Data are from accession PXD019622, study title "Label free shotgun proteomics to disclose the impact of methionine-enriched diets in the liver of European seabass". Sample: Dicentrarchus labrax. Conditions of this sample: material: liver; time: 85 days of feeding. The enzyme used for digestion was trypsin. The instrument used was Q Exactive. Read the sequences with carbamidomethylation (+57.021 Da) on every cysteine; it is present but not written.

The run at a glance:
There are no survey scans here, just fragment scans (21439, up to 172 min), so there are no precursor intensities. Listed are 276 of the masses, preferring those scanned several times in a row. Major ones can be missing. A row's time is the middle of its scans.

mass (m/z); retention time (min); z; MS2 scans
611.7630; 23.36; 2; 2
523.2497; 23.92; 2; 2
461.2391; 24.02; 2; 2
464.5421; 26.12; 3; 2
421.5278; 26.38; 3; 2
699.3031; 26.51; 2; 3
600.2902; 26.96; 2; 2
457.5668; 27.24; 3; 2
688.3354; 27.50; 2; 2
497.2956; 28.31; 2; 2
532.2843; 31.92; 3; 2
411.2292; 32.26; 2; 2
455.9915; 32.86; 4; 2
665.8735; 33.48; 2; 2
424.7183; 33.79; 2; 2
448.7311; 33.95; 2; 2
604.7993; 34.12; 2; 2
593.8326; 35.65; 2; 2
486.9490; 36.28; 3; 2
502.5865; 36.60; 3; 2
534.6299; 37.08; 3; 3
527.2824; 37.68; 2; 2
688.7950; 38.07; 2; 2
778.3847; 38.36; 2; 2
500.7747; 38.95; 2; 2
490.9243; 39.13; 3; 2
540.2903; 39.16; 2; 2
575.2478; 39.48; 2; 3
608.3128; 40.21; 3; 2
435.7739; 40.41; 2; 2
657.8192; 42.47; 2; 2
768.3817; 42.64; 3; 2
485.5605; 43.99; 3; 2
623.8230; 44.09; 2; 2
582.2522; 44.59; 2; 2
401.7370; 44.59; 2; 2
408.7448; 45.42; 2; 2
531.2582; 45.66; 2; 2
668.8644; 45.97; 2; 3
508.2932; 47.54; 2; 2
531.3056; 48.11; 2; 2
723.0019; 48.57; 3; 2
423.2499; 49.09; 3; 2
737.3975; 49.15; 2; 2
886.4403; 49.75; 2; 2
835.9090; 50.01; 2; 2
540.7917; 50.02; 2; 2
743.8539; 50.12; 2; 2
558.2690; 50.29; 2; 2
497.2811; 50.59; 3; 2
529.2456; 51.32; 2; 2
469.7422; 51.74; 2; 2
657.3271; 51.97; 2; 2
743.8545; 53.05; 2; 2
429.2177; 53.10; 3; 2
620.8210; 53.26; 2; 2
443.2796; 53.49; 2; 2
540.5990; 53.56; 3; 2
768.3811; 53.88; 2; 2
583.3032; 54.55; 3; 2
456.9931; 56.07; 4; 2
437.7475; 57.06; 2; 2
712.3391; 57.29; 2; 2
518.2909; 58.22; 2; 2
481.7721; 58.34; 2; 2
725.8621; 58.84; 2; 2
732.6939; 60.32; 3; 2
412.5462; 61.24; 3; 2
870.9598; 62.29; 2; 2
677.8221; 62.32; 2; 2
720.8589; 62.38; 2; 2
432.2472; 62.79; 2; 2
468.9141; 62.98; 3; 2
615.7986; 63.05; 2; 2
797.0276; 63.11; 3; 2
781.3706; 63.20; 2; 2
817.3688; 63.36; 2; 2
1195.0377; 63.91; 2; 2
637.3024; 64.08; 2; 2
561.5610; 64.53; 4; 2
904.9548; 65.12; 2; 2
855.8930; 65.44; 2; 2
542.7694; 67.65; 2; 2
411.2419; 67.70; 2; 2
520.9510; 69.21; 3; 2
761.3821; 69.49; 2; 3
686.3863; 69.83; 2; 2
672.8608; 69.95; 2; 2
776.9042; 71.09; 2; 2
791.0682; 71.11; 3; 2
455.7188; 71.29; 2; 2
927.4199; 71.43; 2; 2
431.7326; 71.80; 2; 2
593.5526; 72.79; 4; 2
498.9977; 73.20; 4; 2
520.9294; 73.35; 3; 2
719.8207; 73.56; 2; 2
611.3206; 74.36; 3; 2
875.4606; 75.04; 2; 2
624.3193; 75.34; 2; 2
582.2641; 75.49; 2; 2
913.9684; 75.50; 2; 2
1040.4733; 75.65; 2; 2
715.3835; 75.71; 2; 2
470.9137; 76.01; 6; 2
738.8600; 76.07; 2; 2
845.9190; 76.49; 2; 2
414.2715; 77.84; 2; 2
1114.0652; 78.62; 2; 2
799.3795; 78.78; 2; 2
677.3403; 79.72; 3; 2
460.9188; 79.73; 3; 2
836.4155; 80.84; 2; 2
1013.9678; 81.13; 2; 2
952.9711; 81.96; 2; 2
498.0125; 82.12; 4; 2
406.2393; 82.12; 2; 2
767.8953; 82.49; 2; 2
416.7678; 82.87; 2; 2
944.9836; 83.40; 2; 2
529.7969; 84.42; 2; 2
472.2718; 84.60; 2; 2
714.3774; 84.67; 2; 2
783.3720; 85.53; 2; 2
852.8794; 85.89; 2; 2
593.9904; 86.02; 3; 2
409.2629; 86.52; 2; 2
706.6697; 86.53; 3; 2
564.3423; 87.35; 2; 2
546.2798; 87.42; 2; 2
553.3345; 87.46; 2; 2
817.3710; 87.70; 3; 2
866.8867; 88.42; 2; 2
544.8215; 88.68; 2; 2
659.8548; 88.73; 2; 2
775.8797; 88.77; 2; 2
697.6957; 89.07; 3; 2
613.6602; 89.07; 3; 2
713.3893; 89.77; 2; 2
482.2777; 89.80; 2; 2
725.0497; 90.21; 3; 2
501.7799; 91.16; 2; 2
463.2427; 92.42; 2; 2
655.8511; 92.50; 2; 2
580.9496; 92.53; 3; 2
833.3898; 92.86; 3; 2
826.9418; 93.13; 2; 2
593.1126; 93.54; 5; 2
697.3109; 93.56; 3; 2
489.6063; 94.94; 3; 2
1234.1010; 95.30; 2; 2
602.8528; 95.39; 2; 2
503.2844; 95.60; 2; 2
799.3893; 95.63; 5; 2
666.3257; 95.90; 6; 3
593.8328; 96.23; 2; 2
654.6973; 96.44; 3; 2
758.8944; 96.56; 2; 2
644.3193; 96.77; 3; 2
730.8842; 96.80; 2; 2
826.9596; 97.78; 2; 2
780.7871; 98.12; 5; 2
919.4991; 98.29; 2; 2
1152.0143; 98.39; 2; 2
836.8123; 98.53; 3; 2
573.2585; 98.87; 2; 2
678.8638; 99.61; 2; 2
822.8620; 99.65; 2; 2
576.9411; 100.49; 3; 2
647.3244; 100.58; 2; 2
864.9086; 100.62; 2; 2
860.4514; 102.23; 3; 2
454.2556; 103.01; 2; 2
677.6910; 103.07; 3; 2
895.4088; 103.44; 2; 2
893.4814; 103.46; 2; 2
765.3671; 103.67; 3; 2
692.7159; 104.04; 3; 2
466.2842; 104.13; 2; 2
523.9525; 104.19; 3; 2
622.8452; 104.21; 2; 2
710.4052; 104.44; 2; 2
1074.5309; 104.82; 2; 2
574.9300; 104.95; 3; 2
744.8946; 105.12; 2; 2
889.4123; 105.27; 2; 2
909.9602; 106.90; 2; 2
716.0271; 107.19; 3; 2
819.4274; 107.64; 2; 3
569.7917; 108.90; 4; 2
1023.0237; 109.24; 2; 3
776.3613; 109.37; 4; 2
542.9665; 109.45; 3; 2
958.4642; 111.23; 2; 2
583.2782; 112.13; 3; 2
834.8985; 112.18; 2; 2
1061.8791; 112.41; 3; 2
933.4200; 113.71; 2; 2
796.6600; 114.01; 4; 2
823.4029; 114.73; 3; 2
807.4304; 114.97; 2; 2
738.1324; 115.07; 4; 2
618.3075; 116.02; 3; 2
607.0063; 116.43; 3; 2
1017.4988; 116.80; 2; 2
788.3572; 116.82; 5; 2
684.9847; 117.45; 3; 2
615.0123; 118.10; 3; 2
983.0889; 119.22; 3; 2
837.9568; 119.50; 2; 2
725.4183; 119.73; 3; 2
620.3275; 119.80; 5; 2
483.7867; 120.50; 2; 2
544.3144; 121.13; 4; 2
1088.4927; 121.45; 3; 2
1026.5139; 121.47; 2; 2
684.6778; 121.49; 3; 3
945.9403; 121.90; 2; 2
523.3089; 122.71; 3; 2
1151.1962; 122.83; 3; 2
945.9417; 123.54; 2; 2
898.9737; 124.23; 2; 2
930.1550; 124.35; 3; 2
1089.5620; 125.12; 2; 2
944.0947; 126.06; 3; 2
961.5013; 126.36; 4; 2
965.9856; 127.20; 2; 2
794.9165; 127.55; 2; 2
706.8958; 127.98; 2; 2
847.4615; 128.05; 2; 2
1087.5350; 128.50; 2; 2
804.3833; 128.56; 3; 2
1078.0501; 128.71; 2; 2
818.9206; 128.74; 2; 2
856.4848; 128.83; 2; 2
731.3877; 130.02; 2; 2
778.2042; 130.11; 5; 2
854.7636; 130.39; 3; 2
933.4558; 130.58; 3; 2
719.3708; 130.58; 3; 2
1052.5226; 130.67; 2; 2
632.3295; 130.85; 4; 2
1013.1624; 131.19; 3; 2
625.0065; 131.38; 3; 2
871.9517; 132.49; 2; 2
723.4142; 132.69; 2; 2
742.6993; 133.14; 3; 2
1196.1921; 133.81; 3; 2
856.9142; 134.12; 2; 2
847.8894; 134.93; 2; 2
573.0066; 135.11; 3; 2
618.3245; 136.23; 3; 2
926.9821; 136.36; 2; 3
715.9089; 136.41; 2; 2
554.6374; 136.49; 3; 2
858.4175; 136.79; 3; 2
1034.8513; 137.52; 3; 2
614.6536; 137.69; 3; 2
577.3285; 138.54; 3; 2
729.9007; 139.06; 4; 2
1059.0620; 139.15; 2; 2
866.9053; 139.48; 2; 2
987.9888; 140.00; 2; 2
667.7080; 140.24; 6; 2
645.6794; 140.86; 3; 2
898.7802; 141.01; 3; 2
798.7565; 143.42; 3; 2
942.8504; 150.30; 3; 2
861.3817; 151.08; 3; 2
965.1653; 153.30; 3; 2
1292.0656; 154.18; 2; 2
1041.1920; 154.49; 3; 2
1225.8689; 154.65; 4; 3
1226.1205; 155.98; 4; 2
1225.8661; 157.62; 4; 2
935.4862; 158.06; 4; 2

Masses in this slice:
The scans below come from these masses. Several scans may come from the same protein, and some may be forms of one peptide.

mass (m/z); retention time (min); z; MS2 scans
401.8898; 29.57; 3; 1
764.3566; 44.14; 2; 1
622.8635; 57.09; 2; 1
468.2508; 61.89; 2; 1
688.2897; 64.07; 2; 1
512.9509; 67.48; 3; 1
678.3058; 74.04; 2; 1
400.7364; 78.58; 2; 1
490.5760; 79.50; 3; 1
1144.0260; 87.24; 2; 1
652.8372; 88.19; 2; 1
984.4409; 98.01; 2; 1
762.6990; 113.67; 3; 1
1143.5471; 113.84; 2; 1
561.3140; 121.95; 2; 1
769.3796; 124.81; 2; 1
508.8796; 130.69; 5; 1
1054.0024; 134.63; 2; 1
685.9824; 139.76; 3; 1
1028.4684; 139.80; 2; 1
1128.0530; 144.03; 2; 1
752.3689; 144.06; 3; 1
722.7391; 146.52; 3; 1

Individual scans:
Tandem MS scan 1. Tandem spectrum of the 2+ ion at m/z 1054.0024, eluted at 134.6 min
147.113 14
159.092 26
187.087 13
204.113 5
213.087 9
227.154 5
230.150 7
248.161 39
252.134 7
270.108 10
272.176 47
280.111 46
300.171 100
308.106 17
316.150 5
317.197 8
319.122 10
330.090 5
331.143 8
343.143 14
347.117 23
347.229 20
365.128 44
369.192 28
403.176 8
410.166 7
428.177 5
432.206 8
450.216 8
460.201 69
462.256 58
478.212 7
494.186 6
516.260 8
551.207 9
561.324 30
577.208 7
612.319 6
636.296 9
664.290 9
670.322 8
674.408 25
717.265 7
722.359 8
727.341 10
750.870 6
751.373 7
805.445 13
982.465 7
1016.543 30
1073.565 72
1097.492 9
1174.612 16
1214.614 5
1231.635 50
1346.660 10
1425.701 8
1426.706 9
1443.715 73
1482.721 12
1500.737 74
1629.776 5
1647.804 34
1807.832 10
Interpreted peaks:
- 147.11: y1 +K
- 248.16: y2 +T
- 347.23: y3 +V
- 462.26: y4 +D
- 561.32: y5 +V
- 674.41: y6 +L
- 805.45: y7 +M
- 1016.54: y9 +PN
- 1073.57: y10 +G
- 1174.61: y11 +T
- 1231.64: y12 +G
- 1346.66: y13 +D
- 1443.72: y14 +P
- 722.36: y14^2+
- 1500.74: y15 +G
- 750.87: y15^2+
- 1647.80: y16 +F
- 1807.83: y17 +C
- 300.17: b2 +IW
- 460.20: b3 +C
- 664.29: b5 +FG
- 230.15: y2-H2O
- 1214.61: y12-NH3
- 1425.70: y14-H2O
- 1482.72: y15-H2O
- 272.18: a2
- 432.21: a3
- 636.30: a5
- 213.09: int. PD
- 270.11: int. GPD
- 280.11: int. CF-CO
- 308.11: int. CF
- 316.15: int. DVT
- 319.12: int. WC-CO
- 343.14: int. PNM
- 347.12: int. WC
- 365.13: int. CFG
- 428.18: int. PDGTG
- 494.19: int. WCF
- 551.21: int. WCFG
- 670.32: int. PNMLVD
- 159.09: imm(W)
- 751.37: y15^2+ iso1
- 1426.71: y14-H2O iso1
Putative peptide: IWCFGPDGTGPNMLVDVTK
Certainty: almost certain, 99%
Source protein: Elongation factor 2 (LOC127349691, A0A8C4GKB0)

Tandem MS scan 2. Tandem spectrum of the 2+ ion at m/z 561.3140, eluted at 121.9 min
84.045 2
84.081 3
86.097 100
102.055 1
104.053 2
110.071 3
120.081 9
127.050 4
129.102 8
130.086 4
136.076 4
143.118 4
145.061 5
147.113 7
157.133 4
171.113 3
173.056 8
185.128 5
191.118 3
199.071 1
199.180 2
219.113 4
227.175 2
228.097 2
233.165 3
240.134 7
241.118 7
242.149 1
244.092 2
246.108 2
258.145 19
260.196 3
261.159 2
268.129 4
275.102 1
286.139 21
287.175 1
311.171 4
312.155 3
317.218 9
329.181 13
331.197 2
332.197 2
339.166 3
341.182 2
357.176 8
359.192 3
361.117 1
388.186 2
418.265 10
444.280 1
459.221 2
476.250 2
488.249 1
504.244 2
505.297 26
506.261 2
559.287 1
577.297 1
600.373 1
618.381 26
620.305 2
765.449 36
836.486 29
Interpreted peaks:
- 147.11: y1 +K
- 260.20: y2 +L
- 317.22: y3 +G
- 418.27: y4 +T
- 505.30: y5 +S
- 618.38: y6 +L
- 765.45: y7 +F
- 836.49: y8 +A
- 173.06: b2 +DG
- 286.14: b3 +L
- 357.18: b4 +A
- 504.24: b5 +F
- 129.10: y1-H2O
- 130.09: y1-NH3
- 600.37: y6-H2O
- 268.13: b3-H2O
- 339.17: b4-H2O
- 145.06: a2
- 258.15: a3
- 329.18: a4
- 476.25: a5
- 143.12: int. GL-CO
- 157.13: int. LA-CO
- 171.11: int. GL
- 185.13: int. LA
- 191.12: int. AF-CO
- 219.11: int. AF
- 228.10: int. STG-H2O
- 233.17: int. FL-CO
- 242.15: int. GLA
- 246.11: int. STG
- 261.16: int. FL
- 332.20: int. LAF
- 359.19: int. LSTG
- 84.08: imm(K-NH3)
- 86.10: imm(L/I)
- 120.08: imm(F)
Putative peptide: DGLAFLSTGLK
Certainty: almost certain, 99%
Source protein: Paraoxonase (A0A8C4GPX9)

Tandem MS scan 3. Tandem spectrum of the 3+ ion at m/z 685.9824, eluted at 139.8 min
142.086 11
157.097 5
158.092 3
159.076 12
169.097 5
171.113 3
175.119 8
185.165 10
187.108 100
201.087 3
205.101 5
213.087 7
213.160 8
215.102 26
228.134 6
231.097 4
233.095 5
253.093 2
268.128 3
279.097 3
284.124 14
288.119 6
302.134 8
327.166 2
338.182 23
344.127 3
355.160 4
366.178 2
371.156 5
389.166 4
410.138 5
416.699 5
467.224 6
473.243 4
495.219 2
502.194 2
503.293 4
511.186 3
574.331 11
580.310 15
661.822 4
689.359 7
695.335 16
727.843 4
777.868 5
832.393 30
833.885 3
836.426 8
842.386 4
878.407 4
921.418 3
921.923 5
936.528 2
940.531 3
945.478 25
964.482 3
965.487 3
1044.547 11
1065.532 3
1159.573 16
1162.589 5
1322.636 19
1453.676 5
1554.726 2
Interpreted peaks:
- 175.12: y1 +R
- 338.18: y2 +Y
- 467.22: y3 +E
- 580.31: y4 +I
- 695.34: y5 +D
- 832.39: y6 +H
- 416.70: y6^2+
- 945.48: y7 +L
- 473.24: y7^2+
- 1044.55: y8 +V
- 1159.57: y9 +D
- 1322.64: y10 +Y
- 661.82: y10^2+
- 1453.68: y11 +M
- 1554.73: y12 +T
- 777.87: y12^2+
- 842.39: y13^2+ +E
- 921.42: y15^2+ +SA
- 215.10: b2 +DV
- 302.13: b3 +S
- 158.09: y1-NH3
- 284.12: b3-H2O
- 355.16: b4-H2O
- 187.11: a2
- 159.08: int. SA
- 201.09: int. AE
- 205.10: int. TM-CO
- 213.09: int. ET-H2O
- 231.10: int. ET
- 233.10: int. TM
- 253.09: int. HD
- 279.10: int. YD
- 288.12: int. SAE
- 366.18: int. LHD
- 389.17: int. SAET
- 410.14: int. MYD
- 495.22: int. HDIE
- 511.19: int. TMYD
- 921.92: y15^2+ iso1
Putative peptide: DVSAETMYDVLHDIEYR
Certainty: almost certain, 99%
Source protein: START domain-containing protein 10 (stard10, A0A8P4GB44)
Likely co-fragmented peptide: LVLAMMMTPTQFDASQLR/3 at m/z 685.01, with b2 213.16, y4 503.29, y5 574.33, y6 689.36, y7 836.43, y8 964.48, y9 1065.53, y10 1162.59

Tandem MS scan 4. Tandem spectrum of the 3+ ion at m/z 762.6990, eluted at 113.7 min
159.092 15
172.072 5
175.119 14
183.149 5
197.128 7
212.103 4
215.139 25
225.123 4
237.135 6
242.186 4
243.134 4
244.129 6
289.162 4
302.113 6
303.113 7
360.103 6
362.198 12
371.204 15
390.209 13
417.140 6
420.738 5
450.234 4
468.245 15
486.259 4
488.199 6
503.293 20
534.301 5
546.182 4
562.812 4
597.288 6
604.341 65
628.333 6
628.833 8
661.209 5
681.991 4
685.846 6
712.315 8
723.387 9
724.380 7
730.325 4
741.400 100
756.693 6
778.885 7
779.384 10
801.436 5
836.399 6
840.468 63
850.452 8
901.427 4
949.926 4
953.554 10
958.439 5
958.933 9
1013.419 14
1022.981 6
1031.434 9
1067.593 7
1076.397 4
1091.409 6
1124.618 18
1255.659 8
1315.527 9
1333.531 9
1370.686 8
Interpreted peaks:
- 175.12: y1 +R
- 289.16: y2 +N
- 390.21: y3 +T
- 503.29: y4 +L
- 604.34: y5 +T
- 741.40: y6 +H
- 371.20: y6^2+
- 840.47: y7 +V
- 420.74: y7^2+
- 953.55: y8 +I
- 1067.59: y9 +N
- 534.30: y9^2+
- 1124.62: y10 +G
- 562.81: y10^2+
- 1255.66: y11 +M
- 628.33: y11^2+
- 1370.69: y12 +D
- 685.85: y12^2+
- 778.89: y13^2+ +W
- 836.40: y14^2+ +D
- 958.44: y16^2+ +DE
- 681.99: y17^3+ +K
- 243.13: b2 +EL
- 486.26: b4 +KD
- 730.33: b6 +ED
- 1031.43: b8 +WD
- 1333.53: b11 +MGN
- 723.39: y6-H2O
- 724.38: y6-NH3
- 362.20: y6-H2O^2+
- 949.93: y16-NH3^2+
- 225.12: b2-H2O
- 468.25: b4-H2O
- 597.29: b5-H2O
- 712.32: b6-H2O
- 1013.42: b8-H2O
- 1315.53: b11-H2O
- 215.14: a2
- 756.69: prec-H2O^3+
- 172.07: int. GN
- 237.14: int. VH
- 242.19: int. LK
- 244.13: int. KD
- 302.11: int. DW
- 303.11: int. MGN
- 360.10: int. DED
- 417.14: int. DWD
- 488.20: int. KDED
- 546.18: int. DEDW
- 159.09: imm(W)
- 628.83: y11^2+ iso1
- 779.38: y13^2+ iso1
- 958.93: y16^2+ iso1
Putative peptide: ELKDEDWDMGNIVHTLTNR
Certainty: almost certain, 99%
Source protein: 1,4-alpha-glucan branching enzyme (gbe1b, A0A8C4IFB1)

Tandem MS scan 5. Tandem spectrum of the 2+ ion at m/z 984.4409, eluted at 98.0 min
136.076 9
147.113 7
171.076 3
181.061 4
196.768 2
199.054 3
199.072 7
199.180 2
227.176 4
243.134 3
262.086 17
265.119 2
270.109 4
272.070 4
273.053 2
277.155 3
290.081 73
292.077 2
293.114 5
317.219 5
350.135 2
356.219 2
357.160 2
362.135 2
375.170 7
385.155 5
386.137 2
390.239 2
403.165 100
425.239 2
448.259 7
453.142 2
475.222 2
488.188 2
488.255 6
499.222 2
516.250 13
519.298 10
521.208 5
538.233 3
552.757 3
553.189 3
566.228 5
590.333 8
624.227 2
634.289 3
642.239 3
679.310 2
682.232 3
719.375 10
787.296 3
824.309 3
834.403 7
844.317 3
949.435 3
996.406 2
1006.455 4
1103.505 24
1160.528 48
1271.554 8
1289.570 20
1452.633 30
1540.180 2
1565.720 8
Interpreted peaks:
- 147.11: y1 +K
- 317.22: y3 +GI
- 448.26: y4 +M
- 519.30: y5 +A
- 590.33: y6 +A
- 719.38: y7 +E
- 834.40: y8 +D
- 949.44: y9 +D
- 475.22: y9^2+
- 1006.46: y10 +G
- 1103.51: y11 +P
- 1160.53: y12 +G
- 1289.57: y13 +E
- 1452.63: y14 +Y
- 1565.72: y15 +L
- 290.08: b2 +CE
- 403.17: b3 +L
- 516.25: b4 +L
- 679.31: b5 +Y
- 1271.55: y13-H2O
- 272.07: b2-H2O
- 385.16: b3-H2O
- 262.09: a2
- 375.17: a3
- 488.26: a4
- 199.18: int. LL-CO
- 227.18: int. LL
- 243.13: int. EL
- 265.12: int. YE-CO
- 270.11: int. PGD
- 277.16: int. LY
- 293.11: int. YE
- 350.14: int. YEG
- 356.22: int. ELL
- 390.24: int. LLY
- 136.08: imm(Y)
Putative peptide: CELLYEGPGDDEAAMGIK
Certainty: almost certain, 99%
Source protein: Elongation factor 2 (LOC127349691, A0A8C4GKB0)

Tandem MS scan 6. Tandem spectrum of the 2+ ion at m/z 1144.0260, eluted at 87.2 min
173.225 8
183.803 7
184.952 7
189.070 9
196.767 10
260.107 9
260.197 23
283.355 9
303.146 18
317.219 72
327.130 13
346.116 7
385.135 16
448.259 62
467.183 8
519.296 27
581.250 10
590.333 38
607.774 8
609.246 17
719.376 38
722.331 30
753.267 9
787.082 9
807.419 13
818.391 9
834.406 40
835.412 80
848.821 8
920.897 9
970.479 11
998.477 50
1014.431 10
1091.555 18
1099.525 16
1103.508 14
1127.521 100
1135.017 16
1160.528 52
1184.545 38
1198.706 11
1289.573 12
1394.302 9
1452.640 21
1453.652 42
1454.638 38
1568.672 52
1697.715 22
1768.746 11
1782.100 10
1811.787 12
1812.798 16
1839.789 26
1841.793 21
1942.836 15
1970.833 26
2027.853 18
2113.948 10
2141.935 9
Relative to scan 5, this peptide measures about 319.17 Da heavier. Shared peaks include scan 5's y5, y6, y7, y8, y11, y12, y13 and y14. Moved by the same mass: scan 5's b2 to 609.25 (b4 here), b3 to 722.33 (b5 here), b4 to 835.41 (b6 here), b5 to 998.48 (b7 here).
Interpreted peaks:
- 260.20: y2 +IK
- 317.22: y3 +G
- 448.26: y4 +M
- 519.30: y5 +A
- 590.33: y6 +A
- 719.38: y7 +E
- 834.41: y8 +D
- 1103.51: y11 +PGD
- 1160.53: y12 +G
- 1289.57: y13 +E
- 1452.64: y14 +Y
- 609.25: b4
- 722.33: b5 +L
- 835.41: b6 +L
- 998.48: b7 +Y
- 1127.52: b8 +E
- 1184.55: b9 +G
- 1453.65: b12 +PGD
- 1568.67: b13 +D
- 1697.72: b14 +E
- 1768.75: b15 +A
- 1839.79: b16 +A
- 1970.83: b17 +M
- 2027.85: b18 +G
- 1014.43: b18^2+
- 303.15: b2-NH3
- 818.39: b6-NH3
- 581.25: a4
- 807.42: a6
- 970.48: a7
- 1099.53: a8
- 1811.79: a16
- 1942.84: a17
- 1135.02: prec-H2O^2+
- 189.07: int. MG
- 260.11: int. AMG
- 327.13: int. GPGD
- 385.14: int. PGDD
- 1812.80: a16 iso1
Putative peptide: YRCELLYEGPGDDEAAMGIK
Certainty: almost certain, 99%
Source protein: Elongation factor 2 (LOC127349691, A0A8C4GKB0)

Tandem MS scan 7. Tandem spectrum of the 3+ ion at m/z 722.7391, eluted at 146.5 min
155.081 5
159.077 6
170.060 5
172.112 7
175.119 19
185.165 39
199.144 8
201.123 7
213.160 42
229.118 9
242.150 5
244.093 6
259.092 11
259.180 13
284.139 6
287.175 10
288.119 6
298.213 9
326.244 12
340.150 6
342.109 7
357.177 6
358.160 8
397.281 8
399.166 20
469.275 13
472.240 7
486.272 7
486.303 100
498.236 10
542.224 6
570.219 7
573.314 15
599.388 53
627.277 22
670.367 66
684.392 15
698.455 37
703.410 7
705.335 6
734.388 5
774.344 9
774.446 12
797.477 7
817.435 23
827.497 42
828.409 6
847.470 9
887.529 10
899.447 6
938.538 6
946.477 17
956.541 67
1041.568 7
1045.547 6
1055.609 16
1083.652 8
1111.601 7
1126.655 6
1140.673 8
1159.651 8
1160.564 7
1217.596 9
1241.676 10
Interpreted peaks:
- 175.12: y1 +R
- 486.30: y4 +PTL
- 599.39: y5 +L
- 698.46: y6 +V
- 827.50: y7 +E
- 956.54: y8 +E
- 1055.61: y9 +V
- 1126.66: y10 +A
- 1241.68: y11 +D
- 213.16: b2 +VI
- 326.24: b3 +I
- 397.28: b4 +A
- 684.39: b7 +SAE
- 797.48: b8 +L
- 1111.60: b11 +QDA
- 469.28: y4-NH3
- 938.54: y8-H2O
- 185.17: a2
- 159.08: int. AS
- 201.12: int. VE-CO
- 229.12: int. VE
- 242.15: int. LQ
- 244.09: int. QD
- 259.09: int. EE
- 288.12: int. SAE
- 298.21: int. IIA
- 340.15: int. VEE-H2O
- 357.18: int. LQD
- 358.16: int. VEE
Putative peptide: VIIASAELQDAVEEVLPTLR
Certainty: almost certain, 99%
Source protein: long-chain-fatty-acid--CoA ligase (zgc:101540, A0A8C4EJM4)

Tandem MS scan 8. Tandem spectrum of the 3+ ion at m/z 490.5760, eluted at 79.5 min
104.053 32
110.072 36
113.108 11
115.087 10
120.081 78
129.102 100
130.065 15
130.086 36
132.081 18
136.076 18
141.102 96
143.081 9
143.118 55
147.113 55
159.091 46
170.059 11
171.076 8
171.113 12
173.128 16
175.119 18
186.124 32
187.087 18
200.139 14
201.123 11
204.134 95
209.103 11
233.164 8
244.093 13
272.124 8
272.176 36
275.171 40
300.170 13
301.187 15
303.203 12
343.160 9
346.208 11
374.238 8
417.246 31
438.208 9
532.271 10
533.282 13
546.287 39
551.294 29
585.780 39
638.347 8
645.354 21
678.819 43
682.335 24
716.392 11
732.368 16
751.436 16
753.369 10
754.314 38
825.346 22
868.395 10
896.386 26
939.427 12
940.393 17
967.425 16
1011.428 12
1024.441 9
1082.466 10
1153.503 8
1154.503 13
Interpreted peaks:
- 147.11: y1 +K
- 204.13: y2 +G
- 275.17: y3 +A
- 346.21: y4 +A
- 417.25: y5 +A
- 532.27: y6 +D
- 585.78: y11^2+
- 678.82: y12^2+ +W
- 300.17: b2 +LW
- 129.10: y1-H2O
- 130.09: y1-NH3
- 186.12: y2-H2O
- 272.18: a2
- 120.08: imm(F)
- 136.08: imm(Y)
- 159.09: imm(W)
Putative peptide: LWGDRYFDAAAGK
Certainty: almost certain, 99%
Source protein: Elongation factor 2 (LOC127349691, A0A8C4GKB0)

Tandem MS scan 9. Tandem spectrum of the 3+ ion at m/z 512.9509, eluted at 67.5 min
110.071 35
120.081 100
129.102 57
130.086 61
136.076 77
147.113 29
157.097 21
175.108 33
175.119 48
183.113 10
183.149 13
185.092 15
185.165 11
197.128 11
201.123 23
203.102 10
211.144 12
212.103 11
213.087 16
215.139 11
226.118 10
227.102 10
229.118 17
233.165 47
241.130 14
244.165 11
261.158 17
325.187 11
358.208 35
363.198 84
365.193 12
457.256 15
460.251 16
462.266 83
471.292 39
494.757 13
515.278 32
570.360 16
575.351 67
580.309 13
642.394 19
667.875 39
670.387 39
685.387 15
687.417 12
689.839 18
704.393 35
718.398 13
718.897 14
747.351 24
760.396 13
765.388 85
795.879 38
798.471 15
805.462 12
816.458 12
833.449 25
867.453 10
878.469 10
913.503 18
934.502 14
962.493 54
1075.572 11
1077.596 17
Interpreted peaks:
- 175.12: y1 +R
- 363.20: y3 +TS
- 462.27: y4 +V
- 575.35: y5 +L
- 704.39: y6 +E
- 867.45: y7 +Y
- 1077.60: y9 +PL
- 667.88: y11^2+ +TR
- 718.40: y12^2+ +T
- 203.10: b2 +TT
- 460.25: b4 +TR
- 670.39: b6 +PL
- 833.45: b7 +Y
- 962.49: b8 +E
- 1075.57: b9 +L
- 185.09: b2-H2O
- 175.11: a2
- 642.39: a6
- 934.50: a8
- 136.08: imm(Y)
- 718.90: y12^2+ iso1
Putative peptide: TTTRPLYELVTSR
Certainty: almost certain, 99%
Source protein: Complement component C8 beta chain (A0A8P4GIN7)

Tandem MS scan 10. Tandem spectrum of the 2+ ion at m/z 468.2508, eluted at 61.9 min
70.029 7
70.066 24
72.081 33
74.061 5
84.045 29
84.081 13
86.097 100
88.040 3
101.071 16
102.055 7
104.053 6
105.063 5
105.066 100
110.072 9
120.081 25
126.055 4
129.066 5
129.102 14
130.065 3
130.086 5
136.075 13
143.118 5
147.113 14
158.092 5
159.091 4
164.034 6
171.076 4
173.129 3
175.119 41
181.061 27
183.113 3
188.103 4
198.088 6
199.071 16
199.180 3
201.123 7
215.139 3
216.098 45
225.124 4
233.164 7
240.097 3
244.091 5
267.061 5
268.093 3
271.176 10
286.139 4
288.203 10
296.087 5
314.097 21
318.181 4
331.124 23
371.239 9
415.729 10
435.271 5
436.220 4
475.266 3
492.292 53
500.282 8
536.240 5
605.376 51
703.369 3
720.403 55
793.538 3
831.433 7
Interpreted peaks:
- 175.12: y1 +R
- 288.20: y2 +I
- 435.27: y3 +F
- 492.29: y4 +G
- 605.38: y5 +L
- 720.40: y6 +D
- 216.10: b2 +SQ
- 331.12: b3 +D
- 158.09: y1-NH3
- 271.18: y2-NH3
- 475.27: y4-NH3
- 831.43: y7-NH3
- 415.73: y7-H2O^2+
- 198.09: b2-H2O
- 199.07: b2-NH3
- 314.10: b3-NH3
- 188.10: a2
- 244.09: int. QD
- 286.14: int. DLG
- 318.18: int. LGF
- 84.05: imm(Q-NH3)
- 86.10: imm(L/I)
- 88.04: imm(D)
- 101.07: imm(Q)
- 120.08: imm(F)
Putative peptide: SQDLGFIR
Certainty: almost certain, 99%
Source protein: MACPF domain-containing protein (A0A8C4EN75)

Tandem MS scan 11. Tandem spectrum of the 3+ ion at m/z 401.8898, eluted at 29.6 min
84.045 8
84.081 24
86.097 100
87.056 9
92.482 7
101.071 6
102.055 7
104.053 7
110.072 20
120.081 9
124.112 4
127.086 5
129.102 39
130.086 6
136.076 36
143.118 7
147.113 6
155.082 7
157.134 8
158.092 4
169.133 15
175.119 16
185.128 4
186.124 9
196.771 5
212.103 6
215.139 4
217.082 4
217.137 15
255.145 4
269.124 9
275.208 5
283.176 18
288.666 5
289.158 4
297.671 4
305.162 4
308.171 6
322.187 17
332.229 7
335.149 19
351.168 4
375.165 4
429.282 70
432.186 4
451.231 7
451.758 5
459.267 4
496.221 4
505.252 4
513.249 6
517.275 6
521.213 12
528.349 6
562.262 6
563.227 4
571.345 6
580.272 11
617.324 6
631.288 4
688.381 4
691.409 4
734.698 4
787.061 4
Interpreted peaks:
- 147.11: y1 +K
- 275.21: y2 +K
- 332.23: y3 +G
- 429.28: y4 +P
- 528.35: y5 +V
- 691.41: y6 +Y
- 451.76: y8^2+ +PN
- 513.25: b5
- 129.10: y1-H2O
- 130.09: y1-NH3
- 496.22: b5-NH3
- 217.14: a2
- 127.09: int. GP-CO
- 155.08: int. GP
- 186.12: int. GK
- 212.10: int. PN
- 269.12: int. GPN
- 283.18: int. PGK
- 375.17: int. PNY
- 432.19: int. GPNY
- 84.08: imm(K-NH3)
- 86.10: imm(L/I)
- 87.06: imm(N)
- 104.05: imm(M)
- 136.08: imm(Y)
Putative peptide: IMGPNYVPGKK
Certainty: almost certain, 99%
Source protein: Elongation factor 2 (LOC127349691, A0A8C4GKB0)

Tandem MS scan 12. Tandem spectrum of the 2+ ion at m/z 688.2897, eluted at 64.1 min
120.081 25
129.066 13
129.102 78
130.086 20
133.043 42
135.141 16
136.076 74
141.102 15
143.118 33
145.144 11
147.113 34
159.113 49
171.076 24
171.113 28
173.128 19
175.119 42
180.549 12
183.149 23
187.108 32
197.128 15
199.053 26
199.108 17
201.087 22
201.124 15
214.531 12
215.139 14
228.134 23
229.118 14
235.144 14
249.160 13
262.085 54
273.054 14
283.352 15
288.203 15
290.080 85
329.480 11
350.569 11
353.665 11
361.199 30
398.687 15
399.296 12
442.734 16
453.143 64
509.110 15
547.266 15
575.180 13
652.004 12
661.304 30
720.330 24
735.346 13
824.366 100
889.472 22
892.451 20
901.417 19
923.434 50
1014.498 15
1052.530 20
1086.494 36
Interpreted peaks:
- 175.12: y1 +R
- 361.20: y2 +W
- 547.27: y4 +GE
- 661.30: y5 +N
- 824.37: y6 +Y
- 923.43: y7 +V
- 1086.49: y8 +Y
- 290.08: b2 +CE
- 453.14: b3 +Y
- 133.04: a1
- 262.09: a2
- 136.08: imm(Y)
Putative peptide: CEYVYNGEWR
Certainty: almost certain, 99%
Source protein: MACPF domain-containing protein (A0A8C4EN75)

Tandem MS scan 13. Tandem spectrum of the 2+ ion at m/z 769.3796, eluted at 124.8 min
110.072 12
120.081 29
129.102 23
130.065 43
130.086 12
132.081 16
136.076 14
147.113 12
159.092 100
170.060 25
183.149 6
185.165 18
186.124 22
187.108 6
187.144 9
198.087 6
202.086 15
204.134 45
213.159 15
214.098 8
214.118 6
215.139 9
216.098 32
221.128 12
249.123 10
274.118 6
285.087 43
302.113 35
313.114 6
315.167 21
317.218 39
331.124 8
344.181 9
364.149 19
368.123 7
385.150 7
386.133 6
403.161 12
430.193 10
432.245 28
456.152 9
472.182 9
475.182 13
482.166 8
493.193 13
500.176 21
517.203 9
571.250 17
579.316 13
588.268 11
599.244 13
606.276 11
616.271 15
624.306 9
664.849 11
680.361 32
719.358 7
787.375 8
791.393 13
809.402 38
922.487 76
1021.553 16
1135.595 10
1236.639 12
Interpreted peaks:
- 147.11: y1 +K
- 204.13: y2 +G
- 317.22: y3 +I
- 432.25: y4 +D
- 579.32: y5 +F
- 680.36: y6 +T
- 809.40: y7 +E
- 922.49: y8 +I
- 1021.55: y9 +V
- 1135.60: y10 +N
- 1236.64: y11 +T
- 302.11: b2 +WD
- 403.16: b3 +T
- 517.20: b4 +N
- 616.27: b5 +V
- 129.10: y1-H2O
- 130.09: y1-NH3
- 186.12: y2-H2O
- 187.11: y2-NH3
- 791.39: y7-H2O
- 385.15: b3-H2O
- 500.18: b4-NH3
- 599.24: b5-NH3
- 274.12: a2
- 185.17: int. VI-CO
- 198.09: int. TN-H2O
- 213.16: int. VI
- 214.12: int. NV
- 216.10: int. TN
- 221.13: int. TF-CO
- 249.12: int. TF
- 313.11: int. DTN-H2O
- 315.17: int. TNV
- 331.12: int. DTN
- 344.18: int. IET
- 364.15: int. TFD
- 430.19: int. DTNV
- 493.19: int. ETFD
- 120.08: imm(F)
- 159.09: imm(W)
Putative peptide: WDTNVIETFDIGK
Certainty: almost certain, 99%
Source protein: START domain-containing protein 10 (stard10, A0A8P4GB44)

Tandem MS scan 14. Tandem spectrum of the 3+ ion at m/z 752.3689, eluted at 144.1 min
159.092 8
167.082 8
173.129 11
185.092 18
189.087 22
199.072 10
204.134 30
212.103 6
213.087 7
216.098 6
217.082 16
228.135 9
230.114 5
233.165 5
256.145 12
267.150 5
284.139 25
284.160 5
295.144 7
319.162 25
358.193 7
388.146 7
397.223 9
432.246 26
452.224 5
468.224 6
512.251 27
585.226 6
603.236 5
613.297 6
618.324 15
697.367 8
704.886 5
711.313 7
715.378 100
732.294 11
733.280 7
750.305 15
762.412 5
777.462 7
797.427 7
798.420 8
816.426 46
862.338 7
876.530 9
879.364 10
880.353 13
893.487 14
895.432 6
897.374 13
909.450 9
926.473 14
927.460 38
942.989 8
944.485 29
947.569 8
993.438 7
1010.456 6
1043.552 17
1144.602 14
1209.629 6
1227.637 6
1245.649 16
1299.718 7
Interpreted peaks:
- 204.13: y2 +GK
- 319.16: y3 +D
- 432.25: y4 +L
- 618.32: y5 +W
- 715.38: y6 +P
- 358.19: y6^2+
- 816.43: y7 +T
- 944.49: y8 +Q
- 1043.55: y9 +V
- 1144.60: y10 +T
- 1245.65: y11 +T
- 217.08: b2 +DT
- 388.15: b4 +NG
- 603.24: b6 +SQ
- 750.31: b7 +F
- 897.37: b8 +F
- 1010.46: b9 +I
- 697.37: y6-H2O
- 798.42: y7-H2O
- 926.47: y8-H2O
- 927.46: y8-NH3
- 1227.64: y11-H2O
- 199.07: b2-H2O
- 585.23: b6-H2O
- 732.29: b7-H2O
- 733.28: b7-NH3
- 879.36: b8-H2O
- 880.35: b8-NH3
- 993.44: b9-NH3
- 189.09: a2
- 212.10: int. QT-H2O
- 216.10: int. TN
- 228.14: int. VQ
- 230.11: int. QT
- 256.15: int. PW-CO
- 267.15: int. FF-CO
- 284.14: int. PW
- 295.14: int. FF
- 397.22: int. PWL
- 512.25: int. PWLD
- 159.09: imm(W)
Putative peptide: DTNGSQFFITTVQTPWLDGK
Certainty: almost certain, 99%
Source protein: Peptidyl-prolyl cis-trans isomerase (ppib, A0A8P4KK39)

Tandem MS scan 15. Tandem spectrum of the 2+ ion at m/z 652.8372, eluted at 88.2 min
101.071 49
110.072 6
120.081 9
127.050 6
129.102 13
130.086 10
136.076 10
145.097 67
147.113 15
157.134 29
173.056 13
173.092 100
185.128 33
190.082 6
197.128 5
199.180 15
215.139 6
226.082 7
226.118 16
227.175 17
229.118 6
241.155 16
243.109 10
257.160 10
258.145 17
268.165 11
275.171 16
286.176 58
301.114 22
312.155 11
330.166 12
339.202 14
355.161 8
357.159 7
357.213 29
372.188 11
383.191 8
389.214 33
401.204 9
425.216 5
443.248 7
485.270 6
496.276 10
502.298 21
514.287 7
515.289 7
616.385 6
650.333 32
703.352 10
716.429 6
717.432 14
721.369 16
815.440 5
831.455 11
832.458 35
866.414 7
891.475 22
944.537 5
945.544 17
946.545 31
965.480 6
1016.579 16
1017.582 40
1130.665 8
Interpreted peaks:
- 147.11: y1 +K
- 650.33: y5
- 721.37: y6 +A
- 891.48: y8 +GI
- 173.06: b2 +GD
- 301.11: b3 +Q
- 129.10: y1-H2O
- 130.09: y1-NH3
- 101.07: imm(Q)
- 120.08: imm(F)
Putative peptide: GDQIGIAPQMFK
Certainty: highly likely, 90%
Source protein: Ubiquitin carboxyl-terminal hydrolase (A0A8C4E3P0)

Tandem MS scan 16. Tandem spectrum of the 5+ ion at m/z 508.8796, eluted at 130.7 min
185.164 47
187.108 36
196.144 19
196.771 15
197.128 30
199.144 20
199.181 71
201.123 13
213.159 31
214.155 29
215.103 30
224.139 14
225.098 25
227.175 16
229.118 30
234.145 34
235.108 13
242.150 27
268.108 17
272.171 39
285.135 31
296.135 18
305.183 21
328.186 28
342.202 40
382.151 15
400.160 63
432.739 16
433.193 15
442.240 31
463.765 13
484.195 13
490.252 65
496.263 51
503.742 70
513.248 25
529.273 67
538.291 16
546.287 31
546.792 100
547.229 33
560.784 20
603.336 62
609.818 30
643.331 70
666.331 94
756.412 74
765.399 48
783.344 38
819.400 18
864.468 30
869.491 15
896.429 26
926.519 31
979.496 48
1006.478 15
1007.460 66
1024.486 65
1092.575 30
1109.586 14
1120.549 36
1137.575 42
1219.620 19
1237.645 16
Interpreted peaks:
- 234.15: y2 +SK
- 305.18: y3 +A
- 442.24: y4 +H
- 529.27: y5 +S
- 666.33: y6 +H
- 765.40: y7 +V
- 864.47: y8 +V
- 432.74: y8^2+
- 979.50: y9 +D
- 490.25: y9^2+
- 1092.58: y10 +L
- 546.79: y10^2+
- 603.34: y11^2+ +L
- 242.15: b2 +QL
- 1024.49: b10
- 1137.58: b11 +I
- 224.14: b2-H2O
- 819.40: b8-NH3
- 1006.48: b10-H2O
- 1007.46: b10-NH3
- 503.74: b10-H2O^2+
- 1120.55: b11-NH3
- 1219.62: b12-NH3
- 609.82: b12-H2O^2+
- 1109.59: b21-H2O^2+
- 214.16: a2
- 185.16: int. IV-CO
- 187.11: int. DV-CO
- 199.14: int. VV
- 199.18: int. LL-CO
- 201.12: int. LD-CO
- 213.16: int. IV
- 215.10: int. DV
- 225.10: int. HS
- 227.18: int. LL
- 229.12: int. LD
- 296.14: int. AHS
- 328.19: int. LDV
- 342.20: int. LLD
- 433.19: int. HSHA
Putative peptide: QLLDAAHSMGIVVLLDVVHSHASK
Certainty: almost certain, 99%
Source protein: 1,4-alpha-glucan branching enzyme (gbe1b, A0A8C4IFB1)

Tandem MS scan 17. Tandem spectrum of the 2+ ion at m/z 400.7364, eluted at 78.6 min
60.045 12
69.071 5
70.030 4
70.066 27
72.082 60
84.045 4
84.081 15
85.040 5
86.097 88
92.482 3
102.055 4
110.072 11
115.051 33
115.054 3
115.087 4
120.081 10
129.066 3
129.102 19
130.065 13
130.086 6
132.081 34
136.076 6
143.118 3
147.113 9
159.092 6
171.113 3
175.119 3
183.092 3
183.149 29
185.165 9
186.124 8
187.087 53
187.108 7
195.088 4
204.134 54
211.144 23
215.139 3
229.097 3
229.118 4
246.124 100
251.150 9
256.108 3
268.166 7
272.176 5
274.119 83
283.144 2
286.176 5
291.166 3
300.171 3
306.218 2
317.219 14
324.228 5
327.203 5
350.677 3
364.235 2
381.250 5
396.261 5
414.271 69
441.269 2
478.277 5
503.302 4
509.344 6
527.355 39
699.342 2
Interpreted peaks:
- 147.11: y1 +K
- 204.13: y2 +G
- 317.22: y3 +I
- 414.27: y4 +P
- 527.36: y5 +L
- 274.12: b2 +SW
- 129.10: y1-H2O
- 130.09: y1-NH3
- 186.12: y2-H2O
- 187.11: y2-NH3
- 396.26: y4-H2O
- 256.11: b2-H2O
- 60.05: a1
- 246.12: a2
- 143.12: int. IG-CO
- 171.11: int. IG
- 183.15: int. LP-CO
- 211.14: int. LP
- 268.17: int. PIG
- 272.18: int. WL-CO
- 300.17: int. WL
- 324.23: int. LPI
- 381.25: int. LPIG
- 70.07: imm(P)
- 84.08: imm(K-NH3)
- 86.10: imm(L/I)
- 159.09: imm(W)
Putative peptide: SWLPIGK
Certainty: almost certain, 99%
Source protein: START domain-containing protein 10 (stard10, A0A8P4GB44)

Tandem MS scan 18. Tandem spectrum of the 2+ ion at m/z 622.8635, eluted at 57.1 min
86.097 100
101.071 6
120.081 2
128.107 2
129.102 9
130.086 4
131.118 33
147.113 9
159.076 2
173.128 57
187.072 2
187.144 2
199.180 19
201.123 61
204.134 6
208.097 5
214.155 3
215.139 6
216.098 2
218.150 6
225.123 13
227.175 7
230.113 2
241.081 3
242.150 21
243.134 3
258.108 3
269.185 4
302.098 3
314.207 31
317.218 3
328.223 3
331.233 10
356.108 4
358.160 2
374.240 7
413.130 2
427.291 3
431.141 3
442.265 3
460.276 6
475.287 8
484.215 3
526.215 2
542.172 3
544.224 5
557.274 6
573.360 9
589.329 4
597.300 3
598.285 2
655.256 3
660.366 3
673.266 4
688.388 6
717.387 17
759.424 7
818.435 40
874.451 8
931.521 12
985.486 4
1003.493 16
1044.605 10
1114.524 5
Interpreted peaks:
- 147.11: y1 +K
- 204.13: y2 +G
- 317.22: y3 +I
- 374.24: y4 +G
- 475.29: y5 +T
- 589.33: y6 +N
- 660.37: y7 +A
- 717.39: y8 +G
- 818.44: y9 +T
- 931.52: y10 +I
- 1044.61: y11 +L
- 201.12: b2 +TV
- 314.21: b3 +L
- 427.29: b4 +I
- 129.10: y1-H2O
- 130.09: y1-NH3
- 173.13: a2
- 159.08: int. TG
- 187.14: int. IT-CO
- 199.18: int. LI-CO
- 215.14: int. IT
- 216.10: int. NT
- 227.18: int. LI
- 230.11: int. TGA
- 328.22: int. LIT
- 86.10: imm(L/I)
Putative peptide: TVLITGANTGIGK
Certainty: almost certain, 99%
Source protein: Retinol dehydrogenase 11 (LOC127351669, A0A8C4I411)
Likely co-fragmented peptide: LQEDADLELAK/2 at m/z 622.82, with y2 218.15, b2 242.15, y3 331.23, y4 460.28, y5 573.36, y6 688.39, y7 759.42, y8 874.45, y9 1003.49

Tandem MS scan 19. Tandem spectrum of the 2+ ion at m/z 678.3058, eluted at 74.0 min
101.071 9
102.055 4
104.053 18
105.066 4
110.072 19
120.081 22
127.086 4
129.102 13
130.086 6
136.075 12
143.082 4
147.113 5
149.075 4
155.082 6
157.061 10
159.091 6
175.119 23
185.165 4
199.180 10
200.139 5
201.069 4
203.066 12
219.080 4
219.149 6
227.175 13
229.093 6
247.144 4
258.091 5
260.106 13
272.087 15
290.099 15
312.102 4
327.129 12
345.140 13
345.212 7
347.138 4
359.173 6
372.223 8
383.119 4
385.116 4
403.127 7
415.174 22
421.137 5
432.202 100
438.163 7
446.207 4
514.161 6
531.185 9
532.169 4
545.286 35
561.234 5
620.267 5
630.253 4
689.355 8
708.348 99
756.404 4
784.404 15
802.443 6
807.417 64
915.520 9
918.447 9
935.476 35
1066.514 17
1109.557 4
Interpreted peaks:
- 175.12: y1 +R
- 432.20: y3 +PC
- 545.29: y4 +I
- 708.35: y5 +Y
- 807.42: y6 +V
- 935.48: y7 +Q
- 1066.51: y8 +M
- 203.07: b2 +SN[+0.9840]
- 290.10: b3 +S
- 421.14: b4 +M
- 415.17: y3-NH3
- 918.45: y7-NH3
- 272.09: b3-H2O
- 403.13: b4-H2O
- 531.19: b5-H2O
- 532.17: b5-NH3
- 630.25: b6-H2O
- 201.07: int. SM-H2O
- 219.08: int. SM
- 258.09: int. PC
- 260.11: int. MQ
- 347.14: int. SMQ
- 359.17: int. MQV
- 446.21: int. SMQV
- 101.07: imm(Q)
- 104.05: imm(M)
- 136.08: imm(Y)
Putative peptide: SN[+0.9840]SMQVYIPCR
Certainty: almost certain, 99%
Source protein: 1,4-alpha-glucan branching enzyme (gbe1b, A0A8C4IFB1)

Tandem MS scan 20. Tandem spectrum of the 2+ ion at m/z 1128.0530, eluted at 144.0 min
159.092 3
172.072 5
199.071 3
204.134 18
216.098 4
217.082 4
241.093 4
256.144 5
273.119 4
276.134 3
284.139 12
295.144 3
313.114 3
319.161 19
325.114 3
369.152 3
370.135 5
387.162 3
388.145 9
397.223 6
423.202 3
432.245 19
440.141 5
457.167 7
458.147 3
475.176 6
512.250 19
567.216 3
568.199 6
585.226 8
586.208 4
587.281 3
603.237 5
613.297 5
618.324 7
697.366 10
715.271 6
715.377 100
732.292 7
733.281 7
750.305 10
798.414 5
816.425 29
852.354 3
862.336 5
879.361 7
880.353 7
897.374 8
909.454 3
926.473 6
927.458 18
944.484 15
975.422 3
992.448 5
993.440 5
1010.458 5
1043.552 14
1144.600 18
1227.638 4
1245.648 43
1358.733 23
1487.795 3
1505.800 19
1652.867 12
The same neutral mass as scan 14, in a different charge state and at about the same time. The peaks in common include scan 14's y4, y5, y6, y7, y8, y9, y10 and y11.
Interpreted peaks:
- 204.13: y2 +GK
- 319.16: y3 +D
- 432.25: y4 +L
- 618.32: y5 +W
- 715.38: y6 +P
- 816.43: y7 +T
- 944.48: y8 +Q
- 1043.55: y9 +V
- 1144.60: y10 +T
- 1245.65: y11 +T
- 1358.73: y12 +I
- 1505.80: y13 +F
- 1652.87: y14 +F
- 217.08: b2 +DT
- 388.15: b4 +NG
- 475.18: b5 +S
- 603.24: b6 +Q
- 750.31: b7 +F
- 897.37: b8 +F
- 1010.46: b9 +I
- 697.37: y6-H2O
- 798.41: y7-H2O
- 926.47: y8-H2O
- 927.46: y8-NH3
- 1227.64: y11-H2O
- 1487.80: y13-H2O
- 199.07: b2-H2O
- 313.11: b3-H2O
- 370.14: b4-H2O
- 457.17: b5-H2O
- 458.15: b5-NH3
- 585.23: b6-H2O
- 586.21: b6-NH3
- 732.29: b7-H2O
- 733.28: b7-NH3
- 879.36: b8-H2O
- 880.35: b8-NH3
- 992.45: b9-H2O
- 993.44: b9-NH3
- 172.07: int. NG
- 216.10: int. TN
- 256.14: int. PW-CO
- 273.12: int. TNG
- 276.13: int. QF
- 284.14: int. PW
- 295.14: int. FF
- 387.16: int. NGSQ
- 397.22: int. PWL
- 423.20: int. QFF
- 512.25: int. PWLD
- 159.09: imm(W)
Putative peptide: DTNGSQFFITTVQTPWLDGK
Certainty: almost certain, 99%
Source protein: Peptidyl-prolyl cis-trans isomerase (ppib, A0A8P4KK39)

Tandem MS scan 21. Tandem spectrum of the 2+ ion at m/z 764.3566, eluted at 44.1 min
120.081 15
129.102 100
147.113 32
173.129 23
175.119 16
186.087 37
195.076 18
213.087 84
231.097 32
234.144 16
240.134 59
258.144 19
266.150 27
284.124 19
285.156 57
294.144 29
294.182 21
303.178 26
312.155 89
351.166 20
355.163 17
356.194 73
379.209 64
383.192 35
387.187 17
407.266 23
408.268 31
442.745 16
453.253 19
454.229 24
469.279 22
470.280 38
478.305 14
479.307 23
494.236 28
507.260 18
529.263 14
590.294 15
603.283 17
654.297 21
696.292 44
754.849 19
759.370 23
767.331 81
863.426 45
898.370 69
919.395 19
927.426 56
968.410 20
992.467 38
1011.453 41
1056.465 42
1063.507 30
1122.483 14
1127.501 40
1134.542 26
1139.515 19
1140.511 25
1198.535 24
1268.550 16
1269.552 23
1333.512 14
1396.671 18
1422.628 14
Interpreted peaks:
- 147.11: y1 +K
- 234.14: y2 +S
- 507.26: y4 +CL
- 654.30: y5 +M[+15.9949]
- 927.43: y8 +SSV
- 1056.47: y9 +E
- 1127.50: y10 +A
- 1198.54: y11 +A
- 231.10: b2 +ET
- 129.10: y1-H2O
- 590.29: y5-CH4SO
- 863.43: y8-CH4SO
- 992.47: y9-CH4SO
- 1063.51: y10-CH4SO
- 1134.54: y11-CH4SO
- 213.09: b2-H2O
- 312.16: b3-H2O
- 383.19: b4-H2O
- 454.23: b5-H2O
Putative peptide: ETVAAESSVM[+15.9949]CLSK
Certainty: almost certain, 99%
Source protein: Elongation factor 2 (LOC127349691, A0A8C4GKB0)

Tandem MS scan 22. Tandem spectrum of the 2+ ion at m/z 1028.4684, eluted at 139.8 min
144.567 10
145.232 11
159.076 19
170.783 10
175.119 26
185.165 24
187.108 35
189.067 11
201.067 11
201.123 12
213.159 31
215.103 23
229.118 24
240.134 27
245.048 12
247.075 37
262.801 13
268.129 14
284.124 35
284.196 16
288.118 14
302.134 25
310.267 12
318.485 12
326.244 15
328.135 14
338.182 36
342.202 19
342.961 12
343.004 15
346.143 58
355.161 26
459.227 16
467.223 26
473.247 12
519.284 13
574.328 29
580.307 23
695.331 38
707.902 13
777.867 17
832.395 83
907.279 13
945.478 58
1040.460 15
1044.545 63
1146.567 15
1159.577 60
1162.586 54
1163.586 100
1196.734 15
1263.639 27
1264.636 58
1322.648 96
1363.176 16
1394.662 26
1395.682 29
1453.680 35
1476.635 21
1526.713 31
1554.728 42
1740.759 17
The same neutral mass as scan 3, at another charge and at about the same time. The peaks in common include that scan's y6, y7, y8, y9, y10, y11, y12 and y12^2+.
Interpreted peaks:
- 175.12: y1 +R
- 338.18: y2 +Y
- 467.22: y3 +E
- 580.31: y4 +I
- 695.33: y5 +D
- 832.40: y6 +H
- 945.48: y7 +L
- 1044.55: y8 +V
- 1159.58: y9 +D
- 1322.65: y10 +Y
- 1453.68: y11 +M
- 1554.73: y12 +T
- 777.87: y12^2+
- 215.10: b2 +DV
- 302.13: b3 +S
- 1476.64: b13
- 284.12: b3-H2O
- 355.16: b4-H2O
- 187.11: a2
- 159.08: int. SA
- 201.12: int. DI-CO
- 229.12: int. DI
- 288.12: int. SAE
Putative peptide: DVSAETMYDVLHDIEYR
Certainty: almost certain, 99%
Source protein: START domain-containing protein 10 (stard10, A0A8P4GB44)
Likely co-fragmented peptide: LVLAMMMTPTQFDASQLR/2 at m/z 1027.02, with b2 213.16, b3 326.24, y5 574.33, y10 1162.59, y11 1263.64

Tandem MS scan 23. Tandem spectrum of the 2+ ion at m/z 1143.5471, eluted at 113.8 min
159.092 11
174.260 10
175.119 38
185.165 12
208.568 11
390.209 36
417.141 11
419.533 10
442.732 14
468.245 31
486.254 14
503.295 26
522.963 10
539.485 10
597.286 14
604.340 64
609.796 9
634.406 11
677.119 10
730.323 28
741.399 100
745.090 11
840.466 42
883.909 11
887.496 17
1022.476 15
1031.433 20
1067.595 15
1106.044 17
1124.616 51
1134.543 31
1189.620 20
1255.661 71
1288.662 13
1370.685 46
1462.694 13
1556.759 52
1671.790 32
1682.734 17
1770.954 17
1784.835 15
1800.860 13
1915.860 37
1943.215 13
The same neutral mass as scan 4, in a different charge state and at about the same time. Recurring here: scan 4's y4, y5, y6, y7, y9, y10, y11 and y12.
Interpreted peaks:
- 175.12: y1 +R
- 390.21: y3 +TN
- 503.30: y4 +L
- 604.34: y5 +T
- 741.40: y6 +H
- 840.47: y7 +V
- 1067.60: y9 +NI
- 1124.62: y10 +G
- 1255.66: y11 +M
- 1370.69: y12 +D
- 1556.76: y13 +W
- 1671.79: y14 +D
- 1915.86: y16 +DE
- 1022.48: y17^2+ +K
- 486.25: b4
- 730.32: b6 +ED
- 1031.43: b8 +WD
- 1682.73: b14
- 468.25: b4-H2O
- 597.29: b5-H2O
- 1134.54: prec-H2O^2+
- 417.14: int. DWD
- 159.09: imm(W)
Putative peptide: ELKDEDWDMGNIVHTLTNR
Certainty: almost certain, 99%
Source protein: 1,4-alpha-glucan branching enzyme (gbe1b, A0A8C4IFB1)

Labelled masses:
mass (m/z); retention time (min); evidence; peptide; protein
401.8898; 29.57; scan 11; IMGPNYVPGKK; Elongation factor 2 (A0A8C4GKB0)
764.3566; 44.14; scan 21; ETVAAESSVM[+15.9949]CLSK; Elongation factor 2 (A0A8C4GKB0)
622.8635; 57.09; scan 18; TVLITGANTGIGK; Retinol dehydrogenase 11 (A0A8C4I411)
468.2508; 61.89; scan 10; SQDLGFIR; MACPF domain-containing protein (A0A8C4EN75)
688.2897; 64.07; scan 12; CEYVYNGEWR; MACPF domain-containing protein (A0A8C4EN75)
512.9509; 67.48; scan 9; TTTRPLYELVTSR; Complement component C8 beta chain (A0A8P4GIN7)
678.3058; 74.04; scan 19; SN[+0.9840]SMQVYIPCR; gbe1b
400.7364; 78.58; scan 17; SWLPIGK; stard10
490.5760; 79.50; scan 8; LWGDRYFDAAAGK; Elongation factor 2 (A0A8C4GKB0)
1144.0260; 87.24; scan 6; YRCELLYEGPGDDEAAMGIK; Elongation factor 2 (A0A8C4GKB0)
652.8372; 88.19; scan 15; GDQIGIAPQMFK; Ubiquitin carboxyl-terminal hydrolase (A0A8C4E3P0)
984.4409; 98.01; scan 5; CELLYEGPGDDEAAMGIK; Elongation factor 2 (A0A8C4GKB0)
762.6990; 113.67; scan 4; ELKDEDWDMGNIVHTLTNR; gbe1b
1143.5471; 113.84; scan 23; ELKDEDWDMGNIVHTLTNR; gbe1b
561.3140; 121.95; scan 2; DGLAFLSTGLK; Paraoxonase (A0A8C4GPX9)
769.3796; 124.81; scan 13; WDTNVIETFDIGK; stard10
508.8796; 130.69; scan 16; QLLDAAHSMGIVVLLDVVHSHASK; gbe1b
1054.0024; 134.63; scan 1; IWCFGPDGTGPNMLVDVTK; Elongation factor 2 (A0A8C4GKB0)
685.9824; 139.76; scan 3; DVSAETMYDVLHDIEYR; stard10
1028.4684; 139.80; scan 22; DVSAETMYDVLHDIEYR; stard10
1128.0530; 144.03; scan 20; DTNGSQFFITTVQTPWLDGK; ppib
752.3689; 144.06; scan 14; DTNGSQFFITTVQTPWLDGK; ppib
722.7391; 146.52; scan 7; VIIASAELQDAVEEVLPTLR; long-chain-fatty-acid--CoA ligase (A0A8C4EJM4)

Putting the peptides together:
- Scans 1, 5, 6, 8, 11 and 21: 6 peptides of Elongation factor 2 (LOC127349691, A0A8C4GKB0). These scans cover residues 266-278, 373-392, 435-445, 587-600 and 655-673 of its 864 residues.
- Scans 3, 13, 17 and 22: 3 peptides of START domain-containing protein 10 (stard10, A0A8P4GB44). These scans cover residues 60-76, 79-91 and 119-125 of its 262 residues.
- Scans 4, 16, 19 and 23: 3 peptides of 1,4-alpha-glucan branching enzyme (gbe1b, A0A8C4IFB1). These scans cover residues 256-279, 434-452 and 665-675 of its 689 residues.
- Scans 10 and 12: 2 peptides of MACPF domain-containing protein (A0A8C4EN75). These scans cover residues 140-149 and 241-248 of its 544 residues.